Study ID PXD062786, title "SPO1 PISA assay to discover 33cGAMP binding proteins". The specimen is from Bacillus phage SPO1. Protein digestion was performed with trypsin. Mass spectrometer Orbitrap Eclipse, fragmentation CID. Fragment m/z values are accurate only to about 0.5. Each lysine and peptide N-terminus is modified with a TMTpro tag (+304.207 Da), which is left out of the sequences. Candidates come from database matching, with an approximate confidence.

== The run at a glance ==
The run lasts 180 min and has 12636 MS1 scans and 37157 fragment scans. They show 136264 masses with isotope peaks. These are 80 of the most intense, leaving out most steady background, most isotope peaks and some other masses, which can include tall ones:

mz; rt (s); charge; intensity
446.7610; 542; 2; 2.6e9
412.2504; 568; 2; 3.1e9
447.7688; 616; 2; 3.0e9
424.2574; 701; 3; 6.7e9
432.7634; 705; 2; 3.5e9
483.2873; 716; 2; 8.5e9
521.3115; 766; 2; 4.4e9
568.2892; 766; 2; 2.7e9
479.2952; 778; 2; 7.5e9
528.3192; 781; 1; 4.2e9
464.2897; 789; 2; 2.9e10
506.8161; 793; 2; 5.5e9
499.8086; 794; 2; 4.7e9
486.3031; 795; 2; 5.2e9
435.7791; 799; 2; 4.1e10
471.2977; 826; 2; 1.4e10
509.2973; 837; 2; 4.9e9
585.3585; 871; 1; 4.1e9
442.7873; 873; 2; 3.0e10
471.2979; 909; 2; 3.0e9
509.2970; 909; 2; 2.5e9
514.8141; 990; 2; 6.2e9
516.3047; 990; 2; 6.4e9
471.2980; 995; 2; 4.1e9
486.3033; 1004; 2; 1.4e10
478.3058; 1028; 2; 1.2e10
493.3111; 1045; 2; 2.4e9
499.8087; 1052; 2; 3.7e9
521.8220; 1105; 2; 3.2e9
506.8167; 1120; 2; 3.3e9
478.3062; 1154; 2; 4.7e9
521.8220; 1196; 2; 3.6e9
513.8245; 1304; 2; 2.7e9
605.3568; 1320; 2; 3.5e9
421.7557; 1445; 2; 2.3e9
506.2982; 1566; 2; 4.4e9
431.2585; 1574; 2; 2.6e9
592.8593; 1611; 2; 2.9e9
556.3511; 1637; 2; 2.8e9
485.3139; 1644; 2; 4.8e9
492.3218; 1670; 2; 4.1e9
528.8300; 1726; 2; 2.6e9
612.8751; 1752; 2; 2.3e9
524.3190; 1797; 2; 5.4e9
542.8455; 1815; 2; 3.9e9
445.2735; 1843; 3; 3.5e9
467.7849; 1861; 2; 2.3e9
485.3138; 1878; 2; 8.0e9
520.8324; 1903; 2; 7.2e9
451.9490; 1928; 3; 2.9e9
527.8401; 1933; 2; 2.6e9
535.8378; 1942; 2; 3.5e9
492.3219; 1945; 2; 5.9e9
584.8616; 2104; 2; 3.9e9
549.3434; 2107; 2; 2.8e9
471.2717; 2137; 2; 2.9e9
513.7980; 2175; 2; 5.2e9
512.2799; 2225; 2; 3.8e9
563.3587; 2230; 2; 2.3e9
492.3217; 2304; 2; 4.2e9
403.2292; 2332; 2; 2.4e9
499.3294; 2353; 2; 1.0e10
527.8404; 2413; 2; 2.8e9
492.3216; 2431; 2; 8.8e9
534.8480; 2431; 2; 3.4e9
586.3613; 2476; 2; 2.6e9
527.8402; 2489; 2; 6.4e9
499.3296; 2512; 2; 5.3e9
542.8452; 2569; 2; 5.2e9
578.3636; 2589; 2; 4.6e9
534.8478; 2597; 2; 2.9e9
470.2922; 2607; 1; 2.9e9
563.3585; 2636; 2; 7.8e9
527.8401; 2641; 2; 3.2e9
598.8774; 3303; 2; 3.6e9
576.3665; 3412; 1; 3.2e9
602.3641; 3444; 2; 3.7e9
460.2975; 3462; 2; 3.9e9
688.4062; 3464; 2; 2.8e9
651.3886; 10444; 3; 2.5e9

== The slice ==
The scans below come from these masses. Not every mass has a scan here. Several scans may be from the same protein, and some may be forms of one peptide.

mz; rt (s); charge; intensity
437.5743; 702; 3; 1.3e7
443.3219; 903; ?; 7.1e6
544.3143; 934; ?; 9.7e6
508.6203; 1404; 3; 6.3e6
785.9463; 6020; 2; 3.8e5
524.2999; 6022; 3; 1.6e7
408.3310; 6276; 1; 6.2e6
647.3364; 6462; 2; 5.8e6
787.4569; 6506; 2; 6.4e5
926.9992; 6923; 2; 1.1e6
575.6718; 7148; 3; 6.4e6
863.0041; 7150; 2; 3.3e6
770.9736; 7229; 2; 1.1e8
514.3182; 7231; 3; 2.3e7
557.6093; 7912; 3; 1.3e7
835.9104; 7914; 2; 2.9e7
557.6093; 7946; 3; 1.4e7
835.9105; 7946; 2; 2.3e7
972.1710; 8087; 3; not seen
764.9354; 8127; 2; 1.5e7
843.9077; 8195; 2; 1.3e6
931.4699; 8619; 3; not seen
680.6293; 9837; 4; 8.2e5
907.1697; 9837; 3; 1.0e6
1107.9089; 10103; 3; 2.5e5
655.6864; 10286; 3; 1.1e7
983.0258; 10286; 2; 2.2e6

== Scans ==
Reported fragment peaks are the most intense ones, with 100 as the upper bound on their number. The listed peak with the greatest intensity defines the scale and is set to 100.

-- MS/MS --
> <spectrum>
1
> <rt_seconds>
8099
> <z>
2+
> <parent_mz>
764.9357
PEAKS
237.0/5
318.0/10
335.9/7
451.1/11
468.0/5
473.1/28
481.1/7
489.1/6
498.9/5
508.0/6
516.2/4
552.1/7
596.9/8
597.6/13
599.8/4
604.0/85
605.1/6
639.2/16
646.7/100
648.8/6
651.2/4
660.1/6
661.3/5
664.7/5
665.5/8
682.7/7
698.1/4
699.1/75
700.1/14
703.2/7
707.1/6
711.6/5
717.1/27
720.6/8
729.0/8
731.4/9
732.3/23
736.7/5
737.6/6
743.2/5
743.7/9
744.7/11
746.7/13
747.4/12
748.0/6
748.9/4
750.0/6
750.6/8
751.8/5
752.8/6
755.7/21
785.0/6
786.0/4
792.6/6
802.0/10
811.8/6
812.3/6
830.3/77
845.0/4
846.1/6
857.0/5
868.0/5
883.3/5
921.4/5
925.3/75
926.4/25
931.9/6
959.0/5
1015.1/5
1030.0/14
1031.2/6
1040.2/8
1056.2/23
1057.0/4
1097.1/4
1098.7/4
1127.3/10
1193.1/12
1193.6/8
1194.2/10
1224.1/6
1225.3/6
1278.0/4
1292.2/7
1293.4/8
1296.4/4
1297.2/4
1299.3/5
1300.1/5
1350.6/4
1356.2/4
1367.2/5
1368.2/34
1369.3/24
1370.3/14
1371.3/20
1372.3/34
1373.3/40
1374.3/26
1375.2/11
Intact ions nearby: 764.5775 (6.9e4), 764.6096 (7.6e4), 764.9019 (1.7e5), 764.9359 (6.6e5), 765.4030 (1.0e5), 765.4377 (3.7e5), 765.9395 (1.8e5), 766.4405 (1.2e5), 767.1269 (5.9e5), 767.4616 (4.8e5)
Peak labels: 473.1 y4, 699.1 y6, 925.3 y8, 1127.3 y10, 489.1 b2, 604.0 b3, 717.1 b4, 830.3 b5, 755.7 p-H2O++, 605.1 b3 13C, 700.1 y6 13C, 926.4 y8 13C
Ranking:
  PSDLIPELQGR [98%]

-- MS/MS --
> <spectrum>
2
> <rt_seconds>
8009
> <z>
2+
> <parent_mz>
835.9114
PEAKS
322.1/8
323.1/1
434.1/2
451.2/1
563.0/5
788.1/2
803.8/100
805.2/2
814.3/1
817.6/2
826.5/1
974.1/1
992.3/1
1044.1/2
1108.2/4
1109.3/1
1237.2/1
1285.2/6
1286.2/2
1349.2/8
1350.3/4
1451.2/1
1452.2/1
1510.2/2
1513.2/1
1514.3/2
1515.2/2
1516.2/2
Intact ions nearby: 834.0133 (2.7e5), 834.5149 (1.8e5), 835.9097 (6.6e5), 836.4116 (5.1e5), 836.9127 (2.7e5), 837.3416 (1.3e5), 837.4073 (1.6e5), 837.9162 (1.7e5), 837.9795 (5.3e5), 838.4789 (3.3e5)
Peak labels: 322.1 y2, 1108.2 y8, 563.0 b2, 1349.2 b8, 1109.3 y8 13C, 1350.3 b8 13C
Ranking:
  EEPQWM(ox)LDFR [90%]

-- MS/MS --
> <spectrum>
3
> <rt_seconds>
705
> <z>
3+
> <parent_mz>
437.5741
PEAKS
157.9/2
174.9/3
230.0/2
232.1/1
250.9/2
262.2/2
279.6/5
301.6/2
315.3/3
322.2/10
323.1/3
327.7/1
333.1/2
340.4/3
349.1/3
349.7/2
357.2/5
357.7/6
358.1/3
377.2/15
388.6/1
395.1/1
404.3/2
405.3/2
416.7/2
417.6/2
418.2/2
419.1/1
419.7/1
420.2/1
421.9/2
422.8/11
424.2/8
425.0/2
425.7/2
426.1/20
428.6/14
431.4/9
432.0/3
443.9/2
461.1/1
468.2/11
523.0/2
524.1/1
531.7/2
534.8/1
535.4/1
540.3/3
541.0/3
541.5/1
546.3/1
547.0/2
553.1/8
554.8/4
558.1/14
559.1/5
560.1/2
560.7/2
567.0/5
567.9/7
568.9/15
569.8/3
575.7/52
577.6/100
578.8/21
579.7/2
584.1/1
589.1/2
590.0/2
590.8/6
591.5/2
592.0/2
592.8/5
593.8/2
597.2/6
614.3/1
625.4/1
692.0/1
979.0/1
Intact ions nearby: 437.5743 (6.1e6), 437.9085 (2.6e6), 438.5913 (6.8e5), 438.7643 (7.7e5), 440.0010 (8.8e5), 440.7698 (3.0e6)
Peak labels: 174.9 y1, 558.1 y5, 279.6 y5++, 357.7 y6++, 468.2 b1, 597.2 b2, 377.2 b3++, 426.1 b4++, 568.9 b7++, 431.4 p-H2O+++, 559.1 y5 13C
Ranking:
  YERPQTGR [99%]

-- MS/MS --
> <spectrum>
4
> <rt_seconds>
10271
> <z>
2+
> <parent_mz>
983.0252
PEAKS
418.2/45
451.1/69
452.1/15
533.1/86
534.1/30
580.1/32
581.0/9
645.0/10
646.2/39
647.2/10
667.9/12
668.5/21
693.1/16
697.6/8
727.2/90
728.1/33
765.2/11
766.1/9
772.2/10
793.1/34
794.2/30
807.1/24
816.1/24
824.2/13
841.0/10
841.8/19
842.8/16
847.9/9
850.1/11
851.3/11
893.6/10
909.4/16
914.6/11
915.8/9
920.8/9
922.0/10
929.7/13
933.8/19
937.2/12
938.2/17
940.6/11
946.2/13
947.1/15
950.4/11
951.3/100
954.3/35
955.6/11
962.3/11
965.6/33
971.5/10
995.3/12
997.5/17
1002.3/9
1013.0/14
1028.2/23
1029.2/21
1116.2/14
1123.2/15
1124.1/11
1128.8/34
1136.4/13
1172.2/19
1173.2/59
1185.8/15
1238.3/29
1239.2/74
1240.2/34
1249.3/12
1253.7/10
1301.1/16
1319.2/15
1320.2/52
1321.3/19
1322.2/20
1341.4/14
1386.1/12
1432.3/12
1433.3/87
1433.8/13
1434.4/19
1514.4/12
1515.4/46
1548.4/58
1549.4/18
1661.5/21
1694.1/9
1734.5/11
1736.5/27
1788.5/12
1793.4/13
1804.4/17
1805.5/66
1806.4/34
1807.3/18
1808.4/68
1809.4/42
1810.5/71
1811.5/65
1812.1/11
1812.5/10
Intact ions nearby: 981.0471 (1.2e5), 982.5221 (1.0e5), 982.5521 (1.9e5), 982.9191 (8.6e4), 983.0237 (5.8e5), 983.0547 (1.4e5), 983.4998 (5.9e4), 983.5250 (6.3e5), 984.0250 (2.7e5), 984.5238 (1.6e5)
Peak labels: 451.1 y1, 580.1 y2, 727.2 y3, 971.5 y5, 1028.2 y6, 418.2 b1, 533.1 b2, 646.2 b3, 793.1 b4, 937.2 b6, 1123.2 b8, 1238.3 b9, 1514.4 b11, 824.2 y4-H2O, 765.2 a4 or y11-H2O++, 452.1 y1 13C, 534.1 b2 13C, 581.0 y2 13C, 647.2 b3 13C, 728.1 y3 13C, 1124.1 b8 13C
Ranking:
  LDIFGSGEDFEK [99%]

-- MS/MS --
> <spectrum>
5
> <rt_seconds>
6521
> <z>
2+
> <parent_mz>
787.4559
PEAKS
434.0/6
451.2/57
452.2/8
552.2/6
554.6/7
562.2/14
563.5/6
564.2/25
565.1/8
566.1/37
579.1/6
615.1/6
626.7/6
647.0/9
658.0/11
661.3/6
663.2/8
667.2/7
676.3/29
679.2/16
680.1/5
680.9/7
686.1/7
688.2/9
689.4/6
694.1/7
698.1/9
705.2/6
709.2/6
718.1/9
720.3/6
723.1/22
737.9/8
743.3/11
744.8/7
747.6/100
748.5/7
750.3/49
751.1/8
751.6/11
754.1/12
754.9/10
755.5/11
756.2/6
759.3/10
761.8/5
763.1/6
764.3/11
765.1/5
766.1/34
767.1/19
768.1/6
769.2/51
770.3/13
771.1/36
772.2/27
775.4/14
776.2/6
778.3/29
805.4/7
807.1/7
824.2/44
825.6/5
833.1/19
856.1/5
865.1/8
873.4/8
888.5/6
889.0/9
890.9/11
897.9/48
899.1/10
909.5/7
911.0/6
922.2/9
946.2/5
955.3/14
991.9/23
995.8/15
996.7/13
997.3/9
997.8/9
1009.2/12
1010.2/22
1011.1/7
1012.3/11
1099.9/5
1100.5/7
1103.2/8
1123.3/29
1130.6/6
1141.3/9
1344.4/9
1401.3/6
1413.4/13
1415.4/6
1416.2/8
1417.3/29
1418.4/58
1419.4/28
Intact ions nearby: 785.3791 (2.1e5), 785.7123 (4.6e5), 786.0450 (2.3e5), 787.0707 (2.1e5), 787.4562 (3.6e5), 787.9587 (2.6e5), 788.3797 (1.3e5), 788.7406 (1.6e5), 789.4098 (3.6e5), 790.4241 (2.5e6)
Peak labels: 451.2 y1, 564.2 y2, 663.2 y3, 750.3 y4, 865.1 y5, 1012.3 y6, 1141.3 y7, 562.2 b2, 709.2 b3, 824.2 b4, 1010.2 b6, 1123.3 b7, 807.1 b4-NH3, 778.3 p-H2O++, 452.2 y1 13C, 565.1 y2 13C, 751.1 y4 13C, 1011.1 b6 13C
Ranking:
  QEFDSVIK [99%]

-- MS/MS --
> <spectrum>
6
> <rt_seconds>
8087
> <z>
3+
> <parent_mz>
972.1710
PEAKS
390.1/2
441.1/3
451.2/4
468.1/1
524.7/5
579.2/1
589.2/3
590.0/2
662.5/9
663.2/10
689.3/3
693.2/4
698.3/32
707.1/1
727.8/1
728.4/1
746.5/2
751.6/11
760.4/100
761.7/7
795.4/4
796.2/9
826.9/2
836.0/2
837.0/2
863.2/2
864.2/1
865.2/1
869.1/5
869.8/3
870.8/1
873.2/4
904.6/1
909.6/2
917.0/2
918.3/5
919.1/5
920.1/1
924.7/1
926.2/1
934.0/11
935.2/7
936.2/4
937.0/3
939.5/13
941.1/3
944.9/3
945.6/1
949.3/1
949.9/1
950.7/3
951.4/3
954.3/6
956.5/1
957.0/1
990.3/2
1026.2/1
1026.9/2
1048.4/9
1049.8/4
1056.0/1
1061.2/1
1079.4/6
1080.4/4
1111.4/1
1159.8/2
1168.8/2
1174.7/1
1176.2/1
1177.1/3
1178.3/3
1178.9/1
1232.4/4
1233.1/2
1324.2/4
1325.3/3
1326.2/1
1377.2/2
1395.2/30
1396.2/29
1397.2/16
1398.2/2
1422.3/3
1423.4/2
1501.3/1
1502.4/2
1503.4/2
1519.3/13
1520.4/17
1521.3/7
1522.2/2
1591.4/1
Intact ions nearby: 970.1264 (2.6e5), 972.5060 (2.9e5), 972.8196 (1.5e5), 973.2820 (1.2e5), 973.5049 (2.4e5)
Peak labels: 451.2 y1, 693.2 y3, 1079.4 y7, 1178.3 y8, 663.2 y9++, 1519.3 y11, 760.4 y11++, 796.2 y12++, 934.0 y14++, 990.3 y15++, 1048.4 b7, 1395.2 b10, 698.3 b10++, 795.4 b12++, 1232.4 b20++, 751.6 y11-H2O++ or y11-NH3++, 1080.4 y7 13C, 1396.2 b10 13C
Ranking:
  DTSVEVIEM(ox)APPM(ox)VDTGLNQK [99%]

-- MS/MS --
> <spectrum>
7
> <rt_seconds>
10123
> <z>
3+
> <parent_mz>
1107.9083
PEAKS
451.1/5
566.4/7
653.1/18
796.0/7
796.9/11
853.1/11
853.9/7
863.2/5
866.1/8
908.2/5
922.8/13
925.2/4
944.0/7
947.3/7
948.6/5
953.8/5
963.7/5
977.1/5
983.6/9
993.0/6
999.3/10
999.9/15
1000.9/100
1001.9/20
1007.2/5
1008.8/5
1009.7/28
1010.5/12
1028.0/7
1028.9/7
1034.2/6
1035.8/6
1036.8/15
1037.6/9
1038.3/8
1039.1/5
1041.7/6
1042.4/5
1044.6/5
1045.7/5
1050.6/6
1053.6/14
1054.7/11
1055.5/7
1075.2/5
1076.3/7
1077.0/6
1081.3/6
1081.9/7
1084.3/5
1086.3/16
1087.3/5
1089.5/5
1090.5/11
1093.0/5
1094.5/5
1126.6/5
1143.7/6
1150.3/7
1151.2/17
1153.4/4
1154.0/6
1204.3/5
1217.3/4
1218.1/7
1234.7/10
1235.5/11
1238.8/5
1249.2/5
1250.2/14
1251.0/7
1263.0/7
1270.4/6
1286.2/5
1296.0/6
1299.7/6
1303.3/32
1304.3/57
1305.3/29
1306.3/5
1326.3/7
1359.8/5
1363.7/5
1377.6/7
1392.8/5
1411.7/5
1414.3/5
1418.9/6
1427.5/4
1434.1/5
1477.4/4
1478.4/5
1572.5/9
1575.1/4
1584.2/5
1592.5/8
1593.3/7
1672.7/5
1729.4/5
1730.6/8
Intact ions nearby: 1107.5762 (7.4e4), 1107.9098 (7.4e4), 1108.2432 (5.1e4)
Peak labels: 451.1 y1, 653.1 y3, 1303.3 y9, 922.8 y14++, 1036.8 y16++, 1086.3 y17++, 1150.3 b8, 796.9 b12++, 1009.7 b16++, 853.1 b5 or y5, 1000.9 b16-H2O++ or b16-NH3++, 1234.7 y20++ or b20++
Ranking:
  QAGYEAIIVNNNPETVSTDFSISDK with an M+1 precursor [65%]
  QAGYEAIIVNN(deam)NPETVSTDFSISDK [5%]
  QAGYEAIIVNNN(deam)PETVSTDFSISDK [5%]
  none of these [25%]

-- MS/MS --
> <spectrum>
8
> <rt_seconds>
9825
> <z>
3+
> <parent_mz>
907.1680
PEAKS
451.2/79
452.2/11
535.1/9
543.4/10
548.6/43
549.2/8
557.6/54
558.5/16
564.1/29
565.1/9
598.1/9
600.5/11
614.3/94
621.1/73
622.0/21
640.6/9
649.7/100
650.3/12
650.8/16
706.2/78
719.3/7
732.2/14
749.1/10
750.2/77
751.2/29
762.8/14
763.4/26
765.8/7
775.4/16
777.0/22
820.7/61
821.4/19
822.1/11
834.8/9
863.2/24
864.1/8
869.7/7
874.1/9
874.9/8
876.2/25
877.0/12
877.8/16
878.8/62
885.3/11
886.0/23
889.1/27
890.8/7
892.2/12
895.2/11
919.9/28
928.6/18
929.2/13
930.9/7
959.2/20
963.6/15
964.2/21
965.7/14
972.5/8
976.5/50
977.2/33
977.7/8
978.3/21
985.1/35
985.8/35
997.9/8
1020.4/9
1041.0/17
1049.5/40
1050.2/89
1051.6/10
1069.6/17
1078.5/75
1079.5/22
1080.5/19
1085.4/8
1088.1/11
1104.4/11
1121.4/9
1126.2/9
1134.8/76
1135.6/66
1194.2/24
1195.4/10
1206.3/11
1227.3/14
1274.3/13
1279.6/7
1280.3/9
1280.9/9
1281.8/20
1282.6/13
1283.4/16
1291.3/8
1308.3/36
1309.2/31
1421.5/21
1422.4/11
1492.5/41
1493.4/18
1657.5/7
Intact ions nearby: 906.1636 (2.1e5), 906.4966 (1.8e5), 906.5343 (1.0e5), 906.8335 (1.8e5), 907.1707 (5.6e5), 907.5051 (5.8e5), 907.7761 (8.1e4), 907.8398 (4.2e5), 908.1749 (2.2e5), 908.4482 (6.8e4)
Peak labels: 451.2 y1, 564.1 y2, 621.1 y3, 750.2 y4, 863.2 y5, 964.2 y6, 1194.2 y8, 1308.3 y9, 1421.5 y10, 1492.5 y11, 535.1 b2, 777.0 b4, 876.2 b5, 977.2 b6, 557.6 b7++, 1227.3 b8, 614.3 b8++, 649.7 b9++, 706.2 b10++, 763.4 b11++, 820.7 b12++, 878.8 b13++, 928.6 b14++, 985.8 b15++, 1050.2 b16++, 1078.5 b17++, 1134.8 b18++, 732.2 y4-H2O, 1291.3 y9-NH3, 959.2 b6-H2O, 640.6 b9-H2O++, 919.9 b14-H2O++, 1041.0 b16-H2O++, 452.2 y1 13C, 565.1 y2 13C, 622.0 y3 13C, 751.2 y4 13C, 864.1 y5 13C, 877.0 b5 13C, 1195.4 y8 13C, 1309.2 y9 13C, 1422.4 y10 13C, 1493.4 y11 13C
Ranking:
  TELEVTHIAINDDTIEGLK [99%]

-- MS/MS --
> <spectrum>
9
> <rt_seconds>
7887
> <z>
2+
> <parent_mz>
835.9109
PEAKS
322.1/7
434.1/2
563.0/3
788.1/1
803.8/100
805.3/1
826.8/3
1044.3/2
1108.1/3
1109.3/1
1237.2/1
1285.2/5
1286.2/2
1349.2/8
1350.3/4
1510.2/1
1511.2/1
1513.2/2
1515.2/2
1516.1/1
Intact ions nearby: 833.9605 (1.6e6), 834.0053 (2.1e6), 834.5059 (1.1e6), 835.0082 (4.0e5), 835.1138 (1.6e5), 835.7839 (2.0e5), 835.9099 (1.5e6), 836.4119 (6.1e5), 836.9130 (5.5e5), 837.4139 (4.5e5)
The same precursor as scan 2, but 2 min earlier. Recurring here: scan 2's b2, b8, y2 and y8.
Peak labels: 322.1 y2, 1108.1 y8, 434.1 b1, 563.0 b2, 788.1 b4, 1349.2 b8, 826.8 p-H2O++, 1109.3 y8 13C, 1350.3 b8 13C
Ranking:
  EEPQWM(ox)LDFR [90%]

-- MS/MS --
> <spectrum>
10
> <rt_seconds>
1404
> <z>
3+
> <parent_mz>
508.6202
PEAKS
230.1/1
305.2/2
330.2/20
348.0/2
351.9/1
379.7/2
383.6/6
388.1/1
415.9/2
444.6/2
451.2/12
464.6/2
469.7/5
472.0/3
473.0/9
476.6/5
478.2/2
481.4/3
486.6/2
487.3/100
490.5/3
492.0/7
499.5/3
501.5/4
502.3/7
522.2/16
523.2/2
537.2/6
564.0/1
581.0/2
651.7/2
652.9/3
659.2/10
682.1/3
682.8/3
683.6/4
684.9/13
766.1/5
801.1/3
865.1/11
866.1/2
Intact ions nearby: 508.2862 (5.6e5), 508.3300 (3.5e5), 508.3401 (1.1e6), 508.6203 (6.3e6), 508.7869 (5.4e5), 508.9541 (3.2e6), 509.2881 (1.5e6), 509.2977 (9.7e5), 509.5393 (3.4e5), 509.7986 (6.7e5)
Peak labels: 451.2 y1, 522.2 y2, 659.2 y3, 330.2 y3++, 766.1 b4, 383.6 b4++, 865.1 b5, 501.5 b6++, 523.2 y2 13C, 866.1 b5 13C
Ranking:
  M(ox)ENAVHAK [99%]

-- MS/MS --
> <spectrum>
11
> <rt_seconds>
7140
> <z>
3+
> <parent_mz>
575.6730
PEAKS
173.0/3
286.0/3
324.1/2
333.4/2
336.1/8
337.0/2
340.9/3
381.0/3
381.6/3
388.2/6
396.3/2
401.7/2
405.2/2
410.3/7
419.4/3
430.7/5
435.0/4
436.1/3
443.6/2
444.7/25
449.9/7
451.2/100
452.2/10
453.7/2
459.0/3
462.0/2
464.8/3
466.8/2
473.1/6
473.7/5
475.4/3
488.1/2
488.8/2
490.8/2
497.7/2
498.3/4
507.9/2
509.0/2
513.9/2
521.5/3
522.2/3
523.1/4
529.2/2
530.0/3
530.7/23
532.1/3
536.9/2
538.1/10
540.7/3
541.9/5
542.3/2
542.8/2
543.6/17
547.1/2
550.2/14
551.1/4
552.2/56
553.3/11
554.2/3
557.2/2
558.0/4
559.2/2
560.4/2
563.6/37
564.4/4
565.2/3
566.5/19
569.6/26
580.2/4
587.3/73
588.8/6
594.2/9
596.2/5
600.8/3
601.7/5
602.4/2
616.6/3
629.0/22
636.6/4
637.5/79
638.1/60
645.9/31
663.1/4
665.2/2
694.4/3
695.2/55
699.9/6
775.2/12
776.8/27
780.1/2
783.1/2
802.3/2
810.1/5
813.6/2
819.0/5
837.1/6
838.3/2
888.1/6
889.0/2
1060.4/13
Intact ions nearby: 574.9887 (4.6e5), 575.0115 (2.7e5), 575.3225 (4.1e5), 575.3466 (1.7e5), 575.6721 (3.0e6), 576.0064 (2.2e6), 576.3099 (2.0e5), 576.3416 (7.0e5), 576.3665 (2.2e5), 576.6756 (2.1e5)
Peak labels: 451.2 y1, 552.2 y2, 665.2 y3, 532.1 b2, 775.2 b4, 444.7 b5++, 1060.4 b7, 587.3 b8++, 637.5 b9++, 530.7 b7++ or y7-H2O++, 569.6 p-H2O+++, 452.2 y1 13C, 553.3 y2 13C
Ranking:
  LNDQIGDLTK [99%]

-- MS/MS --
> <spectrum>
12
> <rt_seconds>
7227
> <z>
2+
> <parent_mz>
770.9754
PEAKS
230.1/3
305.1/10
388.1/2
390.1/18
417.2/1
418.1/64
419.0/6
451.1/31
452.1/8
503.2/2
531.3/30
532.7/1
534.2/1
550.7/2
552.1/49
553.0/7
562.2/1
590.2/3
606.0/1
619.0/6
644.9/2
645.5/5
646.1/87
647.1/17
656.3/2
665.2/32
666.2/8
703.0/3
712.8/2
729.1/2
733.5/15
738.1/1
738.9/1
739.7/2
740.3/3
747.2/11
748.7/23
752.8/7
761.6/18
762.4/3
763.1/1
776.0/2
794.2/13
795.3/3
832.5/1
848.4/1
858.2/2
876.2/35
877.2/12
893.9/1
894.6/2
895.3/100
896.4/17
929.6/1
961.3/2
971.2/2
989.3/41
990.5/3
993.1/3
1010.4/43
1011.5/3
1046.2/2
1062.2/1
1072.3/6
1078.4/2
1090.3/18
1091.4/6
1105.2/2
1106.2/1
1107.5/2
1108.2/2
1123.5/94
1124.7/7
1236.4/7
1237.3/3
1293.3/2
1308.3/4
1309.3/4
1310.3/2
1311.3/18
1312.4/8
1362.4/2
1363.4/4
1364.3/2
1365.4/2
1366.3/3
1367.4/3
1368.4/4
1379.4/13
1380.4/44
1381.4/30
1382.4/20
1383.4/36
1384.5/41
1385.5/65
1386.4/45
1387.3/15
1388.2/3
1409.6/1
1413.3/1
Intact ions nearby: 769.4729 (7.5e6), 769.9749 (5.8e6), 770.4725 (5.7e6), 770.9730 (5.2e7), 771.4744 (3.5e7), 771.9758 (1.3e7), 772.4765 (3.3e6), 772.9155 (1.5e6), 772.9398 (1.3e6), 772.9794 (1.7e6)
Peak labels: 451.1 y1, 552.1 y2, 665.2 y3, 794.2 y4, 895.3 y5, 1010.4 y6, 1123.5 y7, 418.1 b1, 531.3 b2, 646.1 b3, 747.2 b4, 876.2 b5, 989.3 b6, 1090.3 b7, 858.2 b5-H2O, 1072.3 b7-H2O, 390.1 a1, 961.3 a6, 761.6 p-H2O++, 419.0 b1 13C, 452.1 y1 13C, 553.0 y2 13C, 647.1 b3 13C, 666.2 y3 13C, 795.3 y4 13C, 877.2 b5 13C, 896.4 y5 13C, 1011.5 y6 13C, 1091.4 b7 13C
Ranking:
  IIDTEITK [99%]

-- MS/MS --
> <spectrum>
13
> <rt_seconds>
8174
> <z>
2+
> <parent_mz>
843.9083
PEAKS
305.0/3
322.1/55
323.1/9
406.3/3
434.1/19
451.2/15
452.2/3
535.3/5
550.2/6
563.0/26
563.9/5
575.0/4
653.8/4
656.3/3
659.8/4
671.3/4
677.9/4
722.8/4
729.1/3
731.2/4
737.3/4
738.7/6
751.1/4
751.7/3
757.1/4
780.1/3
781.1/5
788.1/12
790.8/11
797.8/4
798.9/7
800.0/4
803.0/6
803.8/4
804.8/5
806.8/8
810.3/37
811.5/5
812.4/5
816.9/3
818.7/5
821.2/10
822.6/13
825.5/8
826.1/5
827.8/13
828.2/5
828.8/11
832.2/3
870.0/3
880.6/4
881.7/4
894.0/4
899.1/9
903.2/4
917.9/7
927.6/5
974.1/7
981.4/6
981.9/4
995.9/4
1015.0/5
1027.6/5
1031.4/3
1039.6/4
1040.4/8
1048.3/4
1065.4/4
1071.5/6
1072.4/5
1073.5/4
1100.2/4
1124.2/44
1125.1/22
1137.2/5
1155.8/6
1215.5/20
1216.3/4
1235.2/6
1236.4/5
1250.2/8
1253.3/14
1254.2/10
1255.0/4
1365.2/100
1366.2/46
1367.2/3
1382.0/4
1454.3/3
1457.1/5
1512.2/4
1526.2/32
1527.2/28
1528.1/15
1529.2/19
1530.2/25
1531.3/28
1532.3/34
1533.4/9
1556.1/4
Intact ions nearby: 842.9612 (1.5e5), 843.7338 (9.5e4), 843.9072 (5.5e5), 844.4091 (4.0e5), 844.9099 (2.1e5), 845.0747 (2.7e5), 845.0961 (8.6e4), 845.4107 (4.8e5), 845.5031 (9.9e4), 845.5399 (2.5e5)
Compared with scan 2, the neutral mass is about 15.99 Da heavier. The peaks in common include that scan's b2 and y2. Shifted by that mass: that scan's b8 to 1365.2, y8 to 1124.2.
Peak labels: 322.1 y2, 550.2 y4, 899.1 y6, 1124.2 y8, 1253.3 y9, 434.1 b1, 563.0 b2, 788.1 b4, 974.1 b5, 1137.2 b6, 1250.2 b7, 1365.2 b8, 305.0 y2-NH3, 1235.2 y9-H2O, 563.9 b2 13C, 1125.1 y8 13C, 1254.2 y9 13C, 1366.2 b8 13C
Ranking:
  EEPQWM(diox)LDFR [85%]
  none of these [15%]

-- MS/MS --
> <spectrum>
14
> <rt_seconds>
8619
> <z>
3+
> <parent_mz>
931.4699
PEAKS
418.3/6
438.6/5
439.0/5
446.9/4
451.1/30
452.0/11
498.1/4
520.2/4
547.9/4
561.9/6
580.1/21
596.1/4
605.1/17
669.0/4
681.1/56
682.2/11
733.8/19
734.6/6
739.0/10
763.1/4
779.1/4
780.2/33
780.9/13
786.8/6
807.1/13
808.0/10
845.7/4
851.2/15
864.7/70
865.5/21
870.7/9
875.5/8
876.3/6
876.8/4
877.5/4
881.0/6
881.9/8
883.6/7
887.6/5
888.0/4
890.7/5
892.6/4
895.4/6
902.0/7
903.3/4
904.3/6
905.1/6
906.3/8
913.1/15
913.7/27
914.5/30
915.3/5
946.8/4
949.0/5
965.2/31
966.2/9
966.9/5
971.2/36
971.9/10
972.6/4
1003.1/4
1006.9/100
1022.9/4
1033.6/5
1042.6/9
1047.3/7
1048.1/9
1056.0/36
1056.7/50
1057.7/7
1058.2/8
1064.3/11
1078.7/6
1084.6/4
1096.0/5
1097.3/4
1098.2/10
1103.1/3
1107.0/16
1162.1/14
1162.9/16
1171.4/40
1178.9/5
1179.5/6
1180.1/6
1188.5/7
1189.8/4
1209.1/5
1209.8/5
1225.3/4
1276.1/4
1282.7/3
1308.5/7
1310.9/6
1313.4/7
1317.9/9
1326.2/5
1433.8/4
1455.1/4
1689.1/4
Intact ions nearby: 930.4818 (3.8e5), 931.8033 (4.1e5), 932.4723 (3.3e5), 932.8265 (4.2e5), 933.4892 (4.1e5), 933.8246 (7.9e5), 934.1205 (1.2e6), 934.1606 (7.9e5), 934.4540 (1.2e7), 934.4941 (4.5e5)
Peak labels: 451.1 y1, 580.1 y2, 681.1 y3, 780.2 y4, 851.2 y5, 965.2 y6, 1064.3 y7, 1179.5 y8, 739.0 b4, 605.1 b8++, 669.0 b9++, 733.8 b10++, 807.1 b11++, 864.7 b12++, 914.5 b13++, 971.2 b14++, 1006.9 b15++, 1056.7 b16++, 1107.0 b17++, 1171.4 b18++, 1308.5 y9-H2O, 1098.2 b17-NH3++ or b17-H2O++, 682.2 y3 13C, 966.2 y6 13C
Ranking:
  FTGEHFADQEFDVNAVTEK [99%]

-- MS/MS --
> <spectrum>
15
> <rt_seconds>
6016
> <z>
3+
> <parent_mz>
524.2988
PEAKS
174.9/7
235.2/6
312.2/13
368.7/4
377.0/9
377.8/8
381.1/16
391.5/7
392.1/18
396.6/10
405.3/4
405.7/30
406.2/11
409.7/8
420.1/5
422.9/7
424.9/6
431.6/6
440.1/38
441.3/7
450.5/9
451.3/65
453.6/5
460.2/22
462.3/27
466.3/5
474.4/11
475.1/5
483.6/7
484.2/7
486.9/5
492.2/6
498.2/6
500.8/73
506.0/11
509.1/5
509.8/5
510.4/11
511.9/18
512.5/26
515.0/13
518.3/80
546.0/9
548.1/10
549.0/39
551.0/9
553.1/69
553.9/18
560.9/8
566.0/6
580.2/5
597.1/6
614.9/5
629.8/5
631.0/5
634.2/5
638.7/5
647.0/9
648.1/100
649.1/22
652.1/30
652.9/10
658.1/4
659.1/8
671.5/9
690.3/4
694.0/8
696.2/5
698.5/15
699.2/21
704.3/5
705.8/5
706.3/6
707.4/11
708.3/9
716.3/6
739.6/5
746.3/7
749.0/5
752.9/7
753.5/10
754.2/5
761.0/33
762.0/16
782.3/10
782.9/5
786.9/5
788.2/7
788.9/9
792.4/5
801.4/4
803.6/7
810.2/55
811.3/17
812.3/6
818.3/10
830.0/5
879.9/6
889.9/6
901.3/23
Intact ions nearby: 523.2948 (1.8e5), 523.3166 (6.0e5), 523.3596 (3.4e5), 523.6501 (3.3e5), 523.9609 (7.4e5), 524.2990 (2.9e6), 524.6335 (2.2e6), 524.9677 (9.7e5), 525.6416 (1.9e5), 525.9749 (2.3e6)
Peak labels: 174.9 y1, 440.1 y3, 553.1 y4, 652.1 y5, 377.0 y6++, 810.2 y7, 405.7 y7++, 462.3 y8++, 511.9 y9++, 420.1 b1, 549.0 b2, 648.1 b3, 761.0 b4, 818.3 b5, 409.7 b5++, 460.2 b6++, 699.2 b10++, 451.3 b6-H2O++, 500.8 b7-H2O++, 518.3 p-H2O+++, 441.3 y3 13C, 553.9 y4 13C, 649.1 b3 13C, 652.9 y5 13C, 762.0 b4 13C, 811.3 y7 13C
Ranking:
  DEVIGTVLQHR [99%]

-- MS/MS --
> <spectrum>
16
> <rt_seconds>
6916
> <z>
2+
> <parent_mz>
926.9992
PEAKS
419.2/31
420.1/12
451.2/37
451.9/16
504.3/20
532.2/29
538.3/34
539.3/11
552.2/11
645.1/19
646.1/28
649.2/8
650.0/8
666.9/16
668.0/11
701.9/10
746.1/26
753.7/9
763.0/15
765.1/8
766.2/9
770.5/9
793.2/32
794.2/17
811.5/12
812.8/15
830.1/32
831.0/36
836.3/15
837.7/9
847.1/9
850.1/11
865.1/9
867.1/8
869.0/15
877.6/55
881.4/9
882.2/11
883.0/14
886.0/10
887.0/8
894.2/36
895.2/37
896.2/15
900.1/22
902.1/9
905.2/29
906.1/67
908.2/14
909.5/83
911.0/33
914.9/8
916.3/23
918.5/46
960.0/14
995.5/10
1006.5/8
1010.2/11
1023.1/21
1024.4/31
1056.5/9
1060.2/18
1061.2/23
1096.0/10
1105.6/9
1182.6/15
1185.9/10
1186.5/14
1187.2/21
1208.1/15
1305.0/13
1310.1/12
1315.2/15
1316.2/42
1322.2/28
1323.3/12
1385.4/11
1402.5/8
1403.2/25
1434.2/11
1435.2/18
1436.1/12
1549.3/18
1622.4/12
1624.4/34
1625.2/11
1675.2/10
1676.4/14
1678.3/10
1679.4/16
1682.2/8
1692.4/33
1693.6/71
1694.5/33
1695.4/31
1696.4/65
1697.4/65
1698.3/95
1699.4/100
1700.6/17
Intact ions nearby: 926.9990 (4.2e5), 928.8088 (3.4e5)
Peak labels: 451.2 y1, 538.3 y2, 830.1 y4, 419.2 b1, 532.2 b2, 646.1 b3, 793.2 b4, 894.2 b5, 1186.5 b7, 1402.5 b9, 649.2 y3-H2O, 1006.5 b6-NH3, 504.3 a2, 420.1 b1 13C, 539.3 y2 13C, 794.2 b4 13C
Ranking:
  NLNFTEYESK [99%]

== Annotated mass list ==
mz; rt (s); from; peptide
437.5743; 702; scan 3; YERPQTGR
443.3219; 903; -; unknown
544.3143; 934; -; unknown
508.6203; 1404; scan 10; M(ox)ENAVHAK
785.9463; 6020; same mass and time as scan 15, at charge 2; DEVIGTVLQHR
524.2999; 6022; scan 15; DEVIGTVLQHR
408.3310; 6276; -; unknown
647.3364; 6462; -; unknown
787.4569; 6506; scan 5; QEFDSVIK
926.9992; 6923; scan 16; NLNFTEYESK
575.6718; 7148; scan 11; LNDQIGDLTK
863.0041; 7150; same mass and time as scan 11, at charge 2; LNDQIGDLTK
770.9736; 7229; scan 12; IIDTEITK
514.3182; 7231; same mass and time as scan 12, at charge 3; IIDTEITK
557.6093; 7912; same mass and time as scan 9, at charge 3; EEPQWM(ox)LDFR
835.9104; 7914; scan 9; EEPQWM(ox)LDFR
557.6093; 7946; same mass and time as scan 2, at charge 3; EEPQWM(ox)LDFR
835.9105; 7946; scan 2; EEPQWM(ox)LDFR
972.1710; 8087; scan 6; DTSVEVIEM(ox)APPM(ox)VDTGLNQK
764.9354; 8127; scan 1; PSDLIPELQGR
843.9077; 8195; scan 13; EEPQWM(diox)LDFR
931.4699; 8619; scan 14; FTGEHFADQEFDVNAVTEK
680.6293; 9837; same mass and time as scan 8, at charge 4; TELEVTHIAINDDTIEGLK
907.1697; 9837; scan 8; TELEVTHIAINDDTIEGLK
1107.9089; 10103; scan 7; QAGYEAIIVNNNPETVSTDFSISDK with an M+1 precursor (uncertain)
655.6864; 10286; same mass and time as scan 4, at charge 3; LDIFGSGEDFEK
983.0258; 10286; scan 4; LDIFGSGEDFEK